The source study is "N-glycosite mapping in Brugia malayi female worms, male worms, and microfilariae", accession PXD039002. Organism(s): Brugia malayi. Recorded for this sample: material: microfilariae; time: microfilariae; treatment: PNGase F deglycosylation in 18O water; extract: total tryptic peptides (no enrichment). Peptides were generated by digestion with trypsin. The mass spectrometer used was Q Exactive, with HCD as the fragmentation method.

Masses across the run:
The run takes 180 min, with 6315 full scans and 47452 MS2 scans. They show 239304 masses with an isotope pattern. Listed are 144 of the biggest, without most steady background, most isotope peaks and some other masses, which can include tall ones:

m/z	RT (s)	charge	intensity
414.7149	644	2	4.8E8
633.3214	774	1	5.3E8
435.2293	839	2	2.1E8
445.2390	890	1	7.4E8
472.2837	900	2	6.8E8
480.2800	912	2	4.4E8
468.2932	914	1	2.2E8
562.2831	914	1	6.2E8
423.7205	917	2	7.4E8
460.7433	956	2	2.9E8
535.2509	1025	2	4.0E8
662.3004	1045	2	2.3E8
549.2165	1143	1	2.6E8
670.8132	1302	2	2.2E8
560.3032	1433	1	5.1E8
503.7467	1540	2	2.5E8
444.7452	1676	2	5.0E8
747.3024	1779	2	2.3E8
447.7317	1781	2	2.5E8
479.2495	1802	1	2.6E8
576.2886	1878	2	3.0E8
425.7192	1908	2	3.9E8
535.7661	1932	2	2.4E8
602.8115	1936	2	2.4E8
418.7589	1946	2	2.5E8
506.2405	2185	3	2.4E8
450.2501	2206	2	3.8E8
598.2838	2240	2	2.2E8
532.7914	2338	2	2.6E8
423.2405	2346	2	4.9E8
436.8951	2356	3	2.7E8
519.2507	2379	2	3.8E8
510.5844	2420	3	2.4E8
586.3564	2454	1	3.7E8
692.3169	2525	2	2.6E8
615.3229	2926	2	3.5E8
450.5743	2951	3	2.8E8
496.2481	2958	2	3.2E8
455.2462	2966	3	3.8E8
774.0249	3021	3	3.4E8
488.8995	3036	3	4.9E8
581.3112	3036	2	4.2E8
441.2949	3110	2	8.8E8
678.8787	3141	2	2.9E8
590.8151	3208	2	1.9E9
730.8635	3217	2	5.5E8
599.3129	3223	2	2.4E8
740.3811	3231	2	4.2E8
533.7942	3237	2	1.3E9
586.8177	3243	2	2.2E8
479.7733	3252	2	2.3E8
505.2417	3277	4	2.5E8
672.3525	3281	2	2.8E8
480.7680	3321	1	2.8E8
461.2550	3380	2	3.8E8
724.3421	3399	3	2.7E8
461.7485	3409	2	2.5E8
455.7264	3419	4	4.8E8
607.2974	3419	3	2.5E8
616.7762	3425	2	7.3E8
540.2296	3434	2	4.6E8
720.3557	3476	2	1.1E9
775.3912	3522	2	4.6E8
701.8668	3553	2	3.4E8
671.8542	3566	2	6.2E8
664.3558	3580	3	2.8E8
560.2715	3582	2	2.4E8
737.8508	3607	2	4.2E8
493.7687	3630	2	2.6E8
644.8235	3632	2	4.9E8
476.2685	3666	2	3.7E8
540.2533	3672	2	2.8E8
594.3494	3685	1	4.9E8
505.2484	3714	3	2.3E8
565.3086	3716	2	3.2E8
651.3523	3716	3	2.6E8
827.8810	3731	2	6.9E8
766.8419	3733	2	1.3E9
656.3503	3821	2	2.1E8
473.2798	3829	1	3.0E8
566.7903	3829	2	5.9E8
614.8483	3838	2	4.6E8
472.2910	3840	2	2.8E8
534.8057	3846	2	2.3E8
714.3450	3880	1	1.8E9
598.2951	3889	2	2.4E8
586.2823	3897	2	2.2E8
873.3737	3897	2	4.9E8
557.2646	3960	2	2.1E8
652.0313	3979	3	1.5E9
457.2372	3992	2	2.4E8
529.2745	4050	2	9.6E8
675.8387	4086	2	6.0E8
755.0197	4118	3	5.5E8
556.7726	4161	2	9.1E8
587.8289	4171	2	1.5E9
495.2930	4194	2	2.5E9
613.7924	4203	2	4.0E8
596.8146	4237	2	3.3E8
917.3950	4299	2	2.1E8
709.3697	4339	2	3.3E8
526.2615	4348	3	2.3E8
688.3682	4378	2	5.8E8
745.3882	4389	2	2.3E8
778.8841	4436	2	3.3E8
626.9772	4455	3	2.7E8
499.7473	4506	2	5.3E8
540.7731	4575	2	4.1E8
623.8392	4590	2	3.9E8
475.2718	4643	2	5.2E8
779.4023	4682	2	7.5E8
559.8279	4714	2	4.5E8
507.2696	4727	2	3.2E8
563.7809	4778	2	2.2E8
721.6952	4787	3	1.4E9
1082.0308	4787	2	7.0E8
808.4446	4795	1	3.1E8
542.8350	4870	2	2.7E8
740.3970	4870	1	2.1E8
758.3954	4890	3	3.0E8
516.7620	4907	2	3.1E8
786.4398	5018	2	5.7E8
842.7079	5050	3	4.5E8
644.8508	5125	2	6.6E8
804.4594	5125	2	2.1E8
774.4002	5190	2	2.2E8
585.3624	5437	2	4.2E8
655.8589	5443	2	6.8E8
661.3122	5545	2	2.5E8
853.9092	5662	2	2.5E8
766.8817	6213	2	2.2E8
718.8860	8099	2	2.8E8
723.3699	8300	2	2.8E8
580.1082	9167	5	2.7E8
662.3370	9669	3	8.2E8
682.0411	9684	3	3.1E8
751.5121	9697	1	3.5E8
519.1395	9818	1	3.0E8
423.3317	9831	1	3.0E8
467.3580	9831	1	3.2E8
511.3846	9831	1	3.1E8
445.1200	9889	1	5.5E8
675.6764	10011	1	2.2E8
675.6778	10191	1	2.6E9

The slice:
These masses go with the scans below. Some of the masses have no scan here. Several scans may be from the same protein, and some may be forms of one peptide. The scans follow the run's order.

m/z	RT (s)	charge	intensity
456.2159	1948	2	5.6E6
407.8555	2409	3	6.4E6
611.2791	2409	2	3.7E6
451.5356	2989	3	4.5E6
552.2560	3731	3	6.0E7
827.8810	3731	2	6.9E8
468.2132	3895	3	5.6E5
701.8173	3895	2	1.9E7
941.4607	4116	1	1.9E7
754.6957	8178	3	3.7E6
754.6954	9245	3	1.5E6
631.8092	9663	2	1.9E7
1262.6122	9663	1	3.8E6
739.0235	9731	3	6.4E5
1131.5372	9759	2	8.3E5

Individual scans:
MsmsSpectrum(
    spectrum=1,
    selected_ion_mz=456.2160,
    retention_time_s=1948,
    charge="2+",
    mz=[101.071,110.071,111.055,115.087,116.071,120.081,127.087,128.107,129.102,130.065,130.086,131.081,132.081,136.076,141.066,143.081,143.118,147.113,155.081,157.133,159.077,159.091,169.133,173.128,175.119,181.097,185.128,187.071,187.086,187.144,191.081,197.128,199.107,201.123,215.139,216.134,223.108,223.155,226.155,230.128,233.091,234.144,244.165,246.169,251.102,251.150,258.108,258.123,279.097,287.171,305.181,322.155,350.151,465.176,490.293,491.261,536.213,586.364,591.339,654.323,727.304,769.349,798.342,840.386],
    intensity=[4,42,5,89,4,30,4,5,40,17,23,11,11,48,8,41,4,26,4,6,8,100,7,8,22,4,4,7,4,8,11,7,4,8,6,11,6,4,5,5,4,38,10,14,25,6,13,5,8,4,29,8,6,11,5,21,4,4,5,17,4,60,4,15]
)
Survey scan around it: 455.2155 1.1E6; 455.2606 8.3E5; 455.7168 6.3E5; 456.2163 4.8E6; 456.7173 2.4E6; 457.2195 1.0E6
Peptide: AADYWASK
How sure: confident
Could also be: -
Source protein: Endochitinase (P29030)
Interpreted peaks: y1 = 147.113, y2 = 234.144, y3 = 305.181, y4 = 491.261, y5 = 654.323, y6 = 769.349, y7 = 840.386, b2 = 143.081, b3 = 258.108, y1-H2O = 129.102, y1-NH3 = 130.086, y2-H2O = 216.134, y3-H2O = 287.171, a2 = 115.087, int(AS-CO) = 131.081, int(AS-H2O) = 141.066, int(AS) = 159.077, int(AD) = 187.071, int(WA-CO) = 230.128, int(DY-CO) = 251.102, int(WA) = 258.123, int(DY) = 279.097, int(YW-CO) = 322.155, int(YW) = 350.151, int(DYW) = 465.176, int(ADYW) = 536.213, immonium Y = 136.076, immonium W = 159.091

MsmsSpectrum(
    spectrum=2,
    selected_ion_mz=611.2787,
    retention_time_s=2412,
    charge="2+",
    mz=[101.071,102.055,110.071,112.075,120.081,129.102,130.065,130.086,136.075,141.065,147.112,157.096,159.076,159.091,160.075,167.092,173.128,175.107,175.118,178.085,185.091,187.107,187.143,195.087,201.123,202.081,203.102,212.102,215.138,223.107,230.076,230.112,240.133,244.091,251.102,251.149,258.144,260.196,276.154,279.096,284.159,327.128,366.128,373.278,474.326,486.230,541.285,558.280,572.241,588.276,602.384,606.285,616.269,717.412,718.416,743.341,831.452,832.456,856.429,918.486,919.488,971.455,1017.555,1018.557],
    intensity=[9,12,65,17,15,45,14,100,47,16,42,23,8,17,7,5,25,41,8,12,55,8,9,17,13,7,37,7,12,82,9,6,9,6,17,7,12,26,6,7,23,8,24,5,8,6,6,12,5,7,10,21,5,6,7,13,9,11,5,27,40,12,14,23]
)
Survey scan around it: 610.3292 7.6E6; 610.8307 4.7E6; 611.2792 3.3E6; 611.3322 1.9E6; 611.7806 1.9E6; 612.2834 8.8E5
Peptide: SYDLHGSWEK
How sure: confident
Could also be: -
Source protein: Endochitinase (P29030)
Interpreted peaks: y1 = 147.112, y2 = 276.154, y5 = 606.285, y6 = 743.341, y7 = 856.429, y8 = 971.455, y8++ = 486.230, b2 = 251.102, b3 = 366.128, b5 = 616.269, y1-H2O = 129.102, y1-NH3 = 130.086, y2-H2O = 258.144, y5-H2O = 588.276, a2 = 223.107, int(HG-CO) = 167.092, int(HG) = 195.087, int(LH) = 251.149, int(YD) = 279.096, immonium E = 102.055, immonium H = 110.071, immonium Y = 136.075, immonium W = 159.091

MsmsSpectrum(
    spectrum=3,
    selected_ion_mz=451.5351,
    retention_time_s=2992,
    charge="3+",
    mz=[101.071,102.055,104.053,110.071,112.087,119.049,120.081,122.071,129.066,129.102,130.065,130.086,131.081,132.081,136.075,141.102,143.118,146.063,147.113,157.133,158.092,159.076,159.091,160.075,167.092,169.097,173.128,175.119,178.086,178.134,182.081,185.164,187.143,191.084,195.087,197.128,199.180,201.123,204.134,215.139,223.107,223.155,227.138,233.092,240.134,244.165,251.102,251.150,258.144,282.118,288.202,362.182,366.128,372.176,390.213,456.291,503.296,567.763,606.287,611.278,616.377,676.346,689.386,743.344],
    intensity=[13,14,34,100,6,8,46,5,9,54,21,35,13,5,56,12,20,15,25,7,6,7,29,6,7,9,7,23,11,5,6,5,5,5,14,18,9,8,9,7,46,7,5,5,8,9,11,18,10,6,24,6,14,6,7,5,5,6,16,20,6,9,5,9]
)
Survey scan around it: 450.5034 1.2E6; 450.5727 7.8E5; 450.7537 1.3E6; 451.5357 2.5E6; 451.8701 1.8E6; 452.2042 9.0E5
Compared with scan 2, this peptide measures about 131.04 Da heavier. The peaks in common include that scan's y1, y5 and y6.
Peptide: MSYDLHGSWEK
How sure: confident
Could also be: -
Source protein: Endochitinase (P29030)
Interpreted peaks: y1 = 147.113, y5 = 606.287, y6 = 743.344, y6++ = 372.176, y9++ = 567.763, y10++ = 611.278, y1-H2O = 129.102, y1-NH3 = 130.086, y2-H2O = 258.144, y3-NH3++ = 223.107, a2 = 191.084, int(HG-CO) = 167.092, int(HG) = 195.087, int(LH-CO) = 223.155, int(SY-H2O) = 233.092, int(SY) = 251.102, int(LH) = 251.150, int(HGS) = 282.118, int(SYD) = 366.128, immonium E = 102.055, immonium M = 104.053, immonium H = 110.071, immonium Y = 136.075, immonium W = 159.091

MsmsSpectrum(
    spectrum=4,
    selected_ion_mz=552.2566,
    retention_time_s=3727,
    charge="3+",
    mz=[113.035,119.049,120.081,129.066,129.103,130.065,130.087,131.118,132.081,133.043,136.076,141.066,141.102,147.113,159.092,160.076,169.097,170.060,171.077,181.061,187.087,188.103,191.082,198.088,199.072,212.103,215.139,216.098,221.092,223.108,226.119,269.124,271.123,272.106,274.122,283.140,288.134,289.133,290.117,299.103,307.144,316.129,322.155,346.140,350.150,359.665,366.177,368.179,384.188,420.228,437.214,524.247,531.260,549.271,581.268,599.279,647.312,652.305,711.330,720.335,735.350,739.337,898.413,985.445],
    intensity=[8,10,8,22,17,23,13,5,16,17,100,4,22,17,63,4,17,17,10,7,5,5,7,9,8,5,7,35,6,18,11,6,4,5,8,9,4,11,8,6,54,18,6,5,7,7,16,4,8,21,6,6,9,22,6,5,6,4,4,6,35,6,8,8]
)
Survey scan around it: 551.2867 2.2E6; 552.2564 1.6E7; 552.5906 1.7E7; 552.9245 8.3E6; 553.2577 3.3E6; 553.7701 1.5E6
Peptide: TNPAGGTASYWEIC[Carbamidomethyl]K
How sure: confident
Could also be: -
Source protein: Endochitinase (P29030)
Interpreted peaks: y1 = 147.113, y2 = 307.144, y3 = 420.228, y4 = 549.271, y5 = 735.350, y5++ = 368.179, y6 = 898.413, y7 = 985.445, y13++ = 720.335, b2 = 216.098, b4 = 384.188, b7 = 599.279, y1-H2O = 129.103, y1-NH3 = 130.087, y2-H2O = 289.133, y2-NH3 = 290.117, y4-H2O = 531.260, y5-NH3++ = 359.665, y13-H2O++ = 711.330, b2-H2O = 198.088, b2-NH3 = 199.072, b4-H2O = 366.177, b7-H2O = 581.268, b8-H2O = 652.305, b9-H2O = 739.337, a2 = 188.103, int(AG) = 129.066, int(PA-CO) = 141.102, int(PA) = 169.097, int(NP) = 212.103, int(PAG) = 226.119, int(IC[Carbamidomethyl]) = 274.122, int(NPA) = 283.140, int(WE-CO) = 288.134, int(WE) = 316.129, int(YW-CO) = 322.155, int(YW) = 350.150, immonium C(cam) = 133.043, immonium Y = 136.076, immonium W = 159.092

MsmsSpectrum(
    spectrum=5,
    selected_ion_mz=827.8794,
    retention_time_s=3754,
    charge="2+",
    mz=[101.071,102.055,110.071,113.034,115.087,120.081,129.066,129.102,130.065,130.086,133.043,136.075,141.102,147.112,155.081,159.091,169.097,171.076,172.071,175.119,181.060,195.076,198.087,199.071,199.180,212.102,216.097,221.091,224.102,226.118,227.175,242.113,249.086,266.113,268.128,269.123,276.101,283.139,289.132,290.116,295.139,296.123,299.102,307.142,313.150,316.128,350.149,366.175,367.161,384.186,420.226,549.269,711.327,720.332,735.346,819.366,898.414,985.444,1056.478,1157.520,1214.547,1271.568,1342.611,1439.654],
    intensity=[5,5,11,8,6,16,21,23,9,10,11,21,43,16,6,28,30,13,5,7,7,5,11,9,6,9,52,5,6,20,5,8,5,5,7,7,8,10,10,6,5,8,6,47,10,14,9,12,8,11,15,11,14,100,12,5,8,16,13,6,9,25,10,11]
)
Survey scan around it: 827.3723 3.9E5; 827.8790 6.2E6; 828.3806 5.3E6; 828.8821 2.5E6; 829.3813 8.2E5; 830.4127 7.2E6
The same neutral mass as scan 4, in a different charge state and at about the same time. The peaks in common include that scan's y1, y2, y3, y4, y5, y6, y7 and y13++.
Peptide: TNPAGGTASYWEIC[Carbamidomethyl]K
How sure: confident
Could also be: -
Source protein: Endochitinase (P29030)
Interpreted peaks: y1 = 147.112, y2 = 307.142, y3 = 420.226, y4 = 549.269, y5 = 735.346, y6 = 898.414, y7 = 985.444, y8 = 1056.478, y9 = 1157.520, y10 = 1214.547, y11 = 1271.568, y12 = 1342.611, y13 = 1439.654, y13++ = 720.332, b2 = 216.097, b3 = 313.150, b4 = 384.186, y1-H2O = 129.102, y1-NH3 = 130.086, y2-H2O = 289.132, y2-NH3 = 290.116, y13-H2O++ = 711.327, b2-H2O = 198.087, b2-NH3 = 199.071, b3-H2O = 295.139, b3-NH3 = 296.123, b4-H2O = 366.175, b4-NH3 = 367.161, precursor-NH3++ = 819.366, int(AG-CO) = 101.071, int(AG) = 129.066, int(PA-CO) = 141.102, int(PA) = 169.097, int(NP) = 212.102, int(PAG) = 226.118, int(NPA) = 283.139, int(WE) = 316.128, int(YW) = 350.149, immonium E = 102.055, immonium C(cam) = 133.043, immonium Y = 136.075, immonium W = 159.091

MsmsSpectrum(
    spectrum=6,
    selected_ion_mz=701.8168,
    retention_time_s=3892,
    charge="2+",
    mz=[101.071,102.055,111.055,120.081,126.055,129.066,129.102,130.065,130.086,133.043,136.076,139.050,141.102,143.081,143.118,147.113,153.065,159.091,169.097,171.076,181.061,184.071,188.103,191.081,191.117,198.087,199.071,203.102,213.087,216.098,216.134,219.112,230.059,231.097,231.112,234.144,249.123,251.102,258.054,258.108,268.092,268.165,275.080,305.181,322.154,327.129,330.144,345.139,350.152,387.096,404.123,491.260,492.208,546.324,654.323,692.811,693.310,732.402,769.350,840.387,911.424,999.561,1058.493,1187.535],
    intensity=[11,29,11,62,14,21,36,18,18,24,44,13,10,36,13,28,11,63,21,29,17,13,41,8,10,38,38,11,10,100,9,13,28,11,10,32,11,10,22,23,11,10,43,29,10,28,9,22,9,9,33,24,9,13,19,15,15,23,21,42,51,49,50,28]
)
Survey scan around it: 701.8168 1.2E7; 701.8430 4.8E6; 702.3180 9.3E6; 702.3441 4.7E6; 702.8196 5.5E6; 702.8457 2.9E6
Relative to scan 1, the neutral mass is about 491.20 Da heavier. The peaks in common include that scan's y1, y2, y3, y4, y5, y6 and y7.
Peptide: NTEFAADYWASK
How sure: confident
Could also be: -
Source protein: Endochitinase (P29030)
Interpreted peaks: y1 = 147.113, y2 = 234.144, y3 = 305.181, y4 = 491.260, y5 = 654.323, y6 = 769.350, y7 = 840.387, y8 = 911.424, y9 = 1058.493, y10 = 1187.535, b2 = 216.098, b3 = 345.139, b4 = 492.208, y1-H2O = 129.102, y1-NH3 = 130.086, y2-H2O = 216.134, b2-H2O = 198.087, b2-NH3 = 199.071, b3-H2O = 327.129, a2 = 188.103, precursor-H2O++ = 692.811, int(AA) = 143.081, int(FA-CO) = 191.117, int(TE-CO) = 203.102, int(TE-H2O) = 213.087, int(FA) = 219.112, int(TE) = 231.097, int(AAD) = 258.108, int(YW-CO) = 322.154, int(YW) = 350.152, immonium E = 102.055, immonium F = 120.081, immonium Y = 136.076, immonium W = 159.091, precursor-H2O++ isotope = 693.310

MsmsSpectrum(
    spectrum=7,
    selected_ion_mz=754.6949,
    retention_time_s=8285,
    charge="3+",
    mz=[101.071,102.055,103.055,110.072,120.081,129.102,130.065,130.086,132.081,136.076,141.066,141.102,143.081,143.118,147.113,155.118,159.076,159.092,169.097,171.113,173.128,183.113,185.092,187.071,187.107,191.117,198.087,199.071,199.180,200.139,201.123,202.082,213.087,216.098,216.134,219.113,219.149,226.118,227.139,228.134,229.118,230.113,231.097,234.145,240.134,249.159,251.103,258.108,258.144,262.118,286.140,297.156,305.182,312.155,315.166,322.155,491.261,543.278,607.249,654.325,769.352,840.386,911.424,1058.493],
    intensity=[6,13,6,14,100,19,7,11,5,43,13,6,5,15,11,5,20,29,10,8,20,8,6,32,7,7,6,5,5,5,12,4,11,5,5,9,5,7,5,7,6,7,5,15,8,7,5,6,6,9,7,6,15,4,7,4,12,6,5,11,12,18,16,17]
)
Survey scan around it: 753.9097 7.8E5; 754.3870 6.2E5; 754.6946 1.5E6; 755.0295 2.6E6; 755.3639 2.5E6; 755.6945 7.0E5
Against scan 6, this peptide measures about 859.44 Da heavier. The peaks in common include that scan's y2, y3, y4, y5, y6, y7, y8 and y9.
Peptide: GEVSGIGIFNTEFAADYWASK
How sure: confident
Could also be: -
Source protein: Endochitinase (P29030)
Interpreted peaks: y1 = 147.113, y2 = 234.145, y3 = 305.182, y4 = 491.261, y5 = 654.325, y6 = 769.352, y7 = 840.386, y8 = 911.424, y9 = 1058.493, b2 = 187.071, b3 = 286.140, b6 = 543.278, y1-H2O = 129.102, y1-NH3 = 130.086, y2-H2O = 216.134, a2 = 159.076, a3 = 258.144, int(AA) = 143.081, int(GI-CO) = 143.118, int(VS-H2O) = 169.097, int(GI) = 171.113, int(VS) = 187.107, int(FA-CO) = 191.117, int(NT-H2O) = 198.087, int(EV-CO) = 201.123, int(TE-H2O) = 213.087, int(NT) = 216.098, int(FA) = 219.113, int(GIG) = 228.134, int(EV) = 229.118, int(TE) = 231.097, int(AAD) = 258.108, int(FN) = 262.118, int(SGIG) = 315.166, immonium E = 102.055, immonium F = 120.081, immonium Y = 136.076, immonium W = 159.092

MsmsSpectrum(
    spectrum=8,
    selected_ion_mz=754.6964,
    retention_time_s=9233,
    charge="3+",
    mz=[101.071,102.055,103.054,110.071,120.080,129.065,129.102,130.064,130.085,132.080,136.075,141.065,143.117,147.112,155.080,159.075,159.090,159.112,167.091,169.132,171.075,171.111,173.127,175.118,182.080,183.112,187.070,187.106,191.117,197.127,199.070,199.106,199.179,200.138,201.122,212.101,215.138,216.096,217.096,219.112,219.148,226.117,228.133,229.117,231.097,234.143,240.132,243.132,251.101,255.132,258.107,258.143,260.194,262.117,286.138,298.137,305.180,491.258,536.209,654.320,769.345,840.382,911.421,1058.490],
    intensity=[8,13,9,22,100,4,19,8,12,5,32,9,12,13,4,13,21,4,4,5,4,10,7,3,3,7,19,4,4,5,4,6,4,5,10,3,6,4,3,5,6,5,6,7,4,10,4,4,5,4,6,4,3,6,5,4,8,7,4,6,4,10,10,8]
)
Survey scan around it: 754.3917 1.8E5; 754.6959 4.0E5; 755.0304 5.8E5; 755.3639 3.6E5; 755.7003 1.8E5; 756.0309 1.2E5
The same precursor as scan 7, but 16 min later. Shared peaks include that scan's y2, y3, y4, y5, y6, y7, y8 and y9.
Peptide: GEVSGIGIFNTEFAADYWASK
How sure: confident
Could also be: -
Source protein: Endochitinase (P29030)
Interpreted peaks: y1 = 147.112, y2 = 234.143, y3 = 305.180, y4 = 491.258, y5 = 654.320, y6 = 769.345, y7 = 840.382, y8 = 911.421, y9 = 1058.490, b2 = 187.070, b3 = 286.138, y1-H2O = 129.102, y1-NH3 = 130.085, a2 = 159.075, a3 = 258.143, int(GI-CO) = 143.117, int(VS-CO) = 159.112, int(GI) = 171.111, int(VS) = 187.106, int(FA-CO) = 191.117, int(EV-CO) = 201.122, int(NT) = 216.096, int(FA) = 219.112, int(GIG) = 228.133, int(EV) = 229.117, int(TE) = 231.097, int(AAD) = 258.107, int(FN) = 262.117, int(ADYW) = 536.209, immonium E = 102.055, immonium F = 120.080, immonium Y = 136.075, immonium W = 159.090

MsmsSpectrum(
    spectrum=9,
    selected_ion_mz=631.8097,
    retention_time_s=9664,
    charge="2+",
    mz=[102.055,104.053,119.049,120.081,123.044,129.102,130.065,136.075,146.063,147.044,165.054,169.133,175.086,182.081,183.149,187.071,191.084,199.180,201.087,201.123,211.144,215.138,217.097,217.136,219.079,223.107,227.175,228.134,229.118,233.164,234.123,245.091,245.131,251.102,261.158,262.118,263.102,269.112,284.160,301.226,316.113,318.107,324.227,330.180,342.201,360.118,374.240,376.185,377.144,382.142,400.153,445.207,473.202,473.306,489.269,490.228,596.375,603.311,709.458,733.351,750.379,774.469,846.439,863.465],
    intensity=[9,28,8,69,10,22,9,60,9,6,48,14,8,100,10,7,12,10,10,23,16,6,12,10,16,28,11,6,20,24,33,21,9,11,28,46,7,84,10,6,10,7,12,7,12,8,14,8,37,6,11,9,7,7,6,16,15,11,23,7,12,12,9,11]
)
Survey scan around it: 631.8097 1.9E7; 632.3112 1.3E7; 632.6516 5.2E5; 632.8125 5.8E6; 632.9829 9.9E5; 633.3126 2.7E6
Peptide: NFDLLFLMSY
How sure: confident
Could also be: -
Source protein: Endochitinase (P29030)
Interpreted peaks: y1 = 182.081, y2 = 269.112, y3 = 400.153, b2 = 262.118, b3 = 377.144, b4 = 490.228, b5 = 603.311, b6 = 750.379, b7 = 863.465, y2-H2O = 251.102, y3-H2O = 382.142, b2-NH3 = 245.091, b3-NH3 = 360.118, b4-NH3 = 473.202, b6-NH3 = 733.351, b7-NH3 = 846.439, a2 = 234.123, int(MS-CO) = 191.084, int(LL-CO) = 199.180, int(DL-CO) = 201.123, int(LM-CO) = 217.136, int(MS) = 219.079, int(LL) = 227.175, int(DL) = 229.118, int(LF-CO) = 233.164, int(LM) = 245.131, int(LF) = 261.158, int(FD) = 263.102, int(DLL) = 342.201, int(LLF) = 374.240, int(FDL) = 376.185, int(FDLL) = 489.269, immonium M = 104.053, immonium F = 120.081, immonium Y = 136.075

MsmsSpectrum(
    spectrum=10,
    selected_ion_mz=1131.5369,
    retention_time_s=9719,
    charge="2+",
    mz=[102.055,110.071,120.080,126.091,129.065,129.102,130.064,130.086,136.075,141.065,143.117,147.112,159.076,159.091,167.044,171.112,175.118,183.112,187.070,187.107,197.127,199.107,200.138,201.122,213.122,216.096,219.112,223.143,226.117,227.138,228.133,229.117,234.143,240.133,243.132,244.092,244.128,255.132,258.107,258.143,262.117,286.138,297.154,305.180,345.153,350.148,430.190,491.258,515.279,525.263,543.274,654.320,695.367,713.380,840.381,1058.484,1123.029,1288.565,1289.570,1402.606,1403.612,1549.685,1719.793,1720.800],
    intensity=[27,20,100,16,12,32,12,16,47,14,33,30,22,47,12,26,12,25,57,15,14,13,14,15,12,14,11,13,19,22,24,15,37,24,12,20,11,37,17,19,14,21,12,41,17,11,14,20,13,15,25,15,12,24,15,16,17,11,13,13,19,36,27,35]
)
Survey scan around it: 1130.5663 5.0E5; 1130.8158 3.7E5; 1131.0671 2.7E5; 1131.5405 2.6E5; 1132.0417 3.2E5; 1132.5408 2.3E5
Same neutral mass as scan 7, at another charge, but 24 min later. The peaks in common include that scan's b6, y1, y2, y3, y4, y5, y7 and y9.
Peptide: GEVSGIGIFNTEFAADYWASK
How sure: confident
Could also be: -
Source protein: Endochitinase (P29030)
Interpreted peaks: y1 = 147.112, y2 = 234.143, y3 = 305.180, y4 = 491.258, y5 = 654.320, y7 = 840.381, y9 = 1058.484, y11 = 1288.565, y12 = 1402.606, y13 = 1549.685, y15 = 1719.793, b2 = 187.070, b3 = 286.138, b5 = 430.190, b6 = 543.274, b8 = 713.380, y1-H2O = 129.102, y1-NH3 = 130.086, b6-H2O = 525.263, b8-H2O = 695.367, a2 = 159.076, a3 = 258.143, a6 = 515.279, int(GI-CO) = 143.117, int(GI) = 171.112, int(VS) = 187.107, int(EV-CO) = 201.122, int(NT) = 216.096, int(FA) = 219.112, int(VSG-H2O) = 226.117, int(GIG) = 228.133, int(EV) = 229.117, int(VSG) = 244.128, int(AAD) = 258.107, int(FN) = 262.117, int(WAS) = 345.153, int(YW) = 350.148, immonium E = 102.055, immonium F = 120.080, immonium Y = 136.075, immonium W = 159.091, y11 isotope = 1289.570, y12 isotope = 1403.612, y15 isotope = 1720.800

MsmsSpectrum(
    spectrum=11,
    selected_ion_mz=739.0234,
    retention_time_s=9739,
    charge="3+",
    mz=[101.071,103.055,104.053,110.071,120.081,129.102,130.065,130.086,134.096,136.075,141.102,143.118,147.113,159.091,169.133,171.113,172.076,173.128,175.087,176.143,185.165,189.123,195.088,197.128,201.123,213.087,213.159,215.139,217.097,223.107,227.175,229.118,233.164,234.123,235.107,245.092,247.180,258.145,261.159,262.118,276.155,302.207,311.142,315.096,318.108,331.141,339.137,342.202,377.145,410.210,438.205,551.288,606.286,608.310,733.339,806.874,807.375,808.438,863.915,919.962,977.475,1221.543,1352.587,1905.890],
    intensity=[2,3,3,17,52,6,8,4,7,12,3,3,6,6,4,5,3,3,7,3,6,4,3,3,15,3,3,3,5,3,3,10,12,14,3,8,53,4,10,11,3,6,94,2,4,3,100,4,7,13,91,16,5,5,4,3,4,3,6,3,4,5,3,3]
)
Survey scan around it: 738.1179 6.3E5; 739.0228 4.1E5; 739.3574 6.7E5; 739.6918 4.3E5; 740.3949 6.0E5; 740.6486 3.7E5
Compared with scan 9, the neutral mass is about 952.44 Da heavier. Recurring here: scan 9's b2 and b3. Shifted by that mass: scan 9's y2 to 1221.543 (y10 here), y3 to 1352.587 (y11 here).
Peptide: NFDLLFLMSYDLHGSWEK
How sure: confident
Could also be: -
Source protein: Endochitinase (P29030)
Interpreted peaks: y1 = 147.113, y2 = 276.155, y5 = 606.286, y10 = 1221.543, y11 = 1352.587, y12++ = 733.339, y13++ = 806.874, y15++ = 919.962, y16++ = 977.475, b2 = 262.118, b3 = 377.145, y1-H2O = 129.102, y1-NH3 = 130.086, y2-H2O = 258.145, y3-NH3++ = 223.107, b2-NH3 = 245.092, a2 = 234.123, int(GSW) = 331.141, int(DLL) = 342.202, immonium M = 104.053, immonium H = 110.071, immonium F = 120.081, immonium Y = 136.075, immonium W = 159.091, y13++ isotope = 807.375

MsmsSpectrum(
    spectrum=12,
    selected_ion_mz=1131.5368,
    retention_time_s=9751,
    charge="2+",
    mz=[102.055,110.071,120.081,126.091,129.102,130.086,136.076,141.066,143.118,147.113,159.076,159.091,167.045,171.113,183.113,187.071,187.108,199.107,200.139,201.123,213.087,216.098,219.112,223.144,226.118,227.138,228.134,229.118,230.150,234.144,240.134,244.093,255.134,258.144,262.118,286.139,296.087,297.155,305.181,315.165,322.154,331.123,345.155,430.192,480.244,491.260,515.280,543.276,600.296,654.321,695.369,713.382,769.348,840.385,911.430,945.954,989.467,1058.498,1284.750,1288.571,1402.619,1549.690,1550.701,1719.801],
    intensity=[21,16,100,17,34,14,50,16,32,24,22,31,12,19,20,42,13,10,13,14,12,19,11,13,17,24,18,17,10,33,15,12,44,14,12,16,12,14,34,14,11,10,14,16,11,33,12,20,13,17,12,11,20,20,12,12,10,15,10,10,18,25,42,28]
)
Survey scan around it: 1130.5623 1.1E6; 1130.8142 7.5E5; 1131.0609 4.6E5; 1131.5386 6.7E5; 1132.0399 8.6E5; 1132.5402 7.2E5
Same precursor as scan 10. Shared peaks include scan 10's y4, y5, y7, y9, y11, y12, y13 and y15.
Peptide: GEVSGIGIFNTEFAADYWASK
How sure: confident
Could also be: -
Source protein: Endochitinase (P29030)
Interpreted peaks: y1 = 147.113, y2 = 234.144, y3 = 305.181, y4 = 491.260, y5 = 654.321, y6 = 769.348, y7 = 840.385, y8 = 911.430, y9 = 1058.498, y11 = 1288.571, y12 = 1402.619, y13 = 1549.690, y15 = 1719.801, b2 = 187.071, b3 = 286.139, b5 = 430.192, b6 = 543.276, b7 = 600.296, b8 = 713.382, y1-H2O = 129.102, y1-NH3 = 130.086, b8-H2O = 695.369, a2 = 159.076, a3 = 258.144, a6 = 515.280, int(GI-CO) = 143.118, int(GI) = 171.113, int(VS) = 187.108, int(EV-CO) = 201.123, int(NT) = 216.098, int(FA) = 219.112, int(GIG) = 228.134, int(EV) = 229.118, int(FN) = 262.118, int(SGIG) = 315.165, int(WAS) = 345.155, immonium E = 102.055, immonium F = 120.081, immonium Y = 136.076, immonium W = 159.091, y13 isotope = 1550.701

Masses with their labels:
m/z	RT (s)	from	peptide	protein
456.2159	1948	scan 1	AADYWASK	Endochitinase (P29030)
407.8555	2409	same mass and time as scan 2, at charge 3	SYDLHGSWEK	Endochitinase (P29030)
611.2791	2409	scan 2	SYDLHGSWEK	Endochitinase (P29030)
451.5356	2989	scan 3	MSYDLHGSWEK	Endochitinase (P29030)
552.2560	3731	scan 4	TNPAGGTASYWEIC[Carbamidomethyl]K	Endochitinase (P29030)
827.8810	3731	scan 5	TNPAGGTASYWEIC[Carbamidomethyl]K	Endochitinase (P29030)
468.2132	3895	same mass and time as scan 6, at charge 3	NTEFAADYWASK	Endochitinase (P29030)
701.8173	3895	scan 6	NTEFAADYWASK	Endochitinase (P29030)
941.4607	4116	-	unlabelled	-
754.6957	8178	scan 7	GEVSGIGIFNTEFAADYWASK	Endochitinase (P29030)
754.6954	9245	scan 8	GEVSGIGIFNTEFAADYWASK	Endochitinase (P29030)
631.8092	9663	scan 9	NFDLLFLMSY	Endochitinase (P29030)
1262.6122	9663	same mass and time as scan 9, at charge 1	NFDLLFLMSY	Endochitinase (P29030)
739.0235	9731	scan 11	NFDLLFLMSYDLHGSWEK	Endochitinase (P29030)
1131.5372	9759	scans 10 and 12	GEVSGIGIFNTEFAADYWASK	Endochitinase (P29030)

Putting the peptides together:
- Scans 1, 2, 3, 4, 5, 6, 7, 8, 9, 10, 11 and 12: 8 peptides of Endochitinase (P29030). These scans cover residues 205-222, 235-255 and 296-310 of its 504 residues.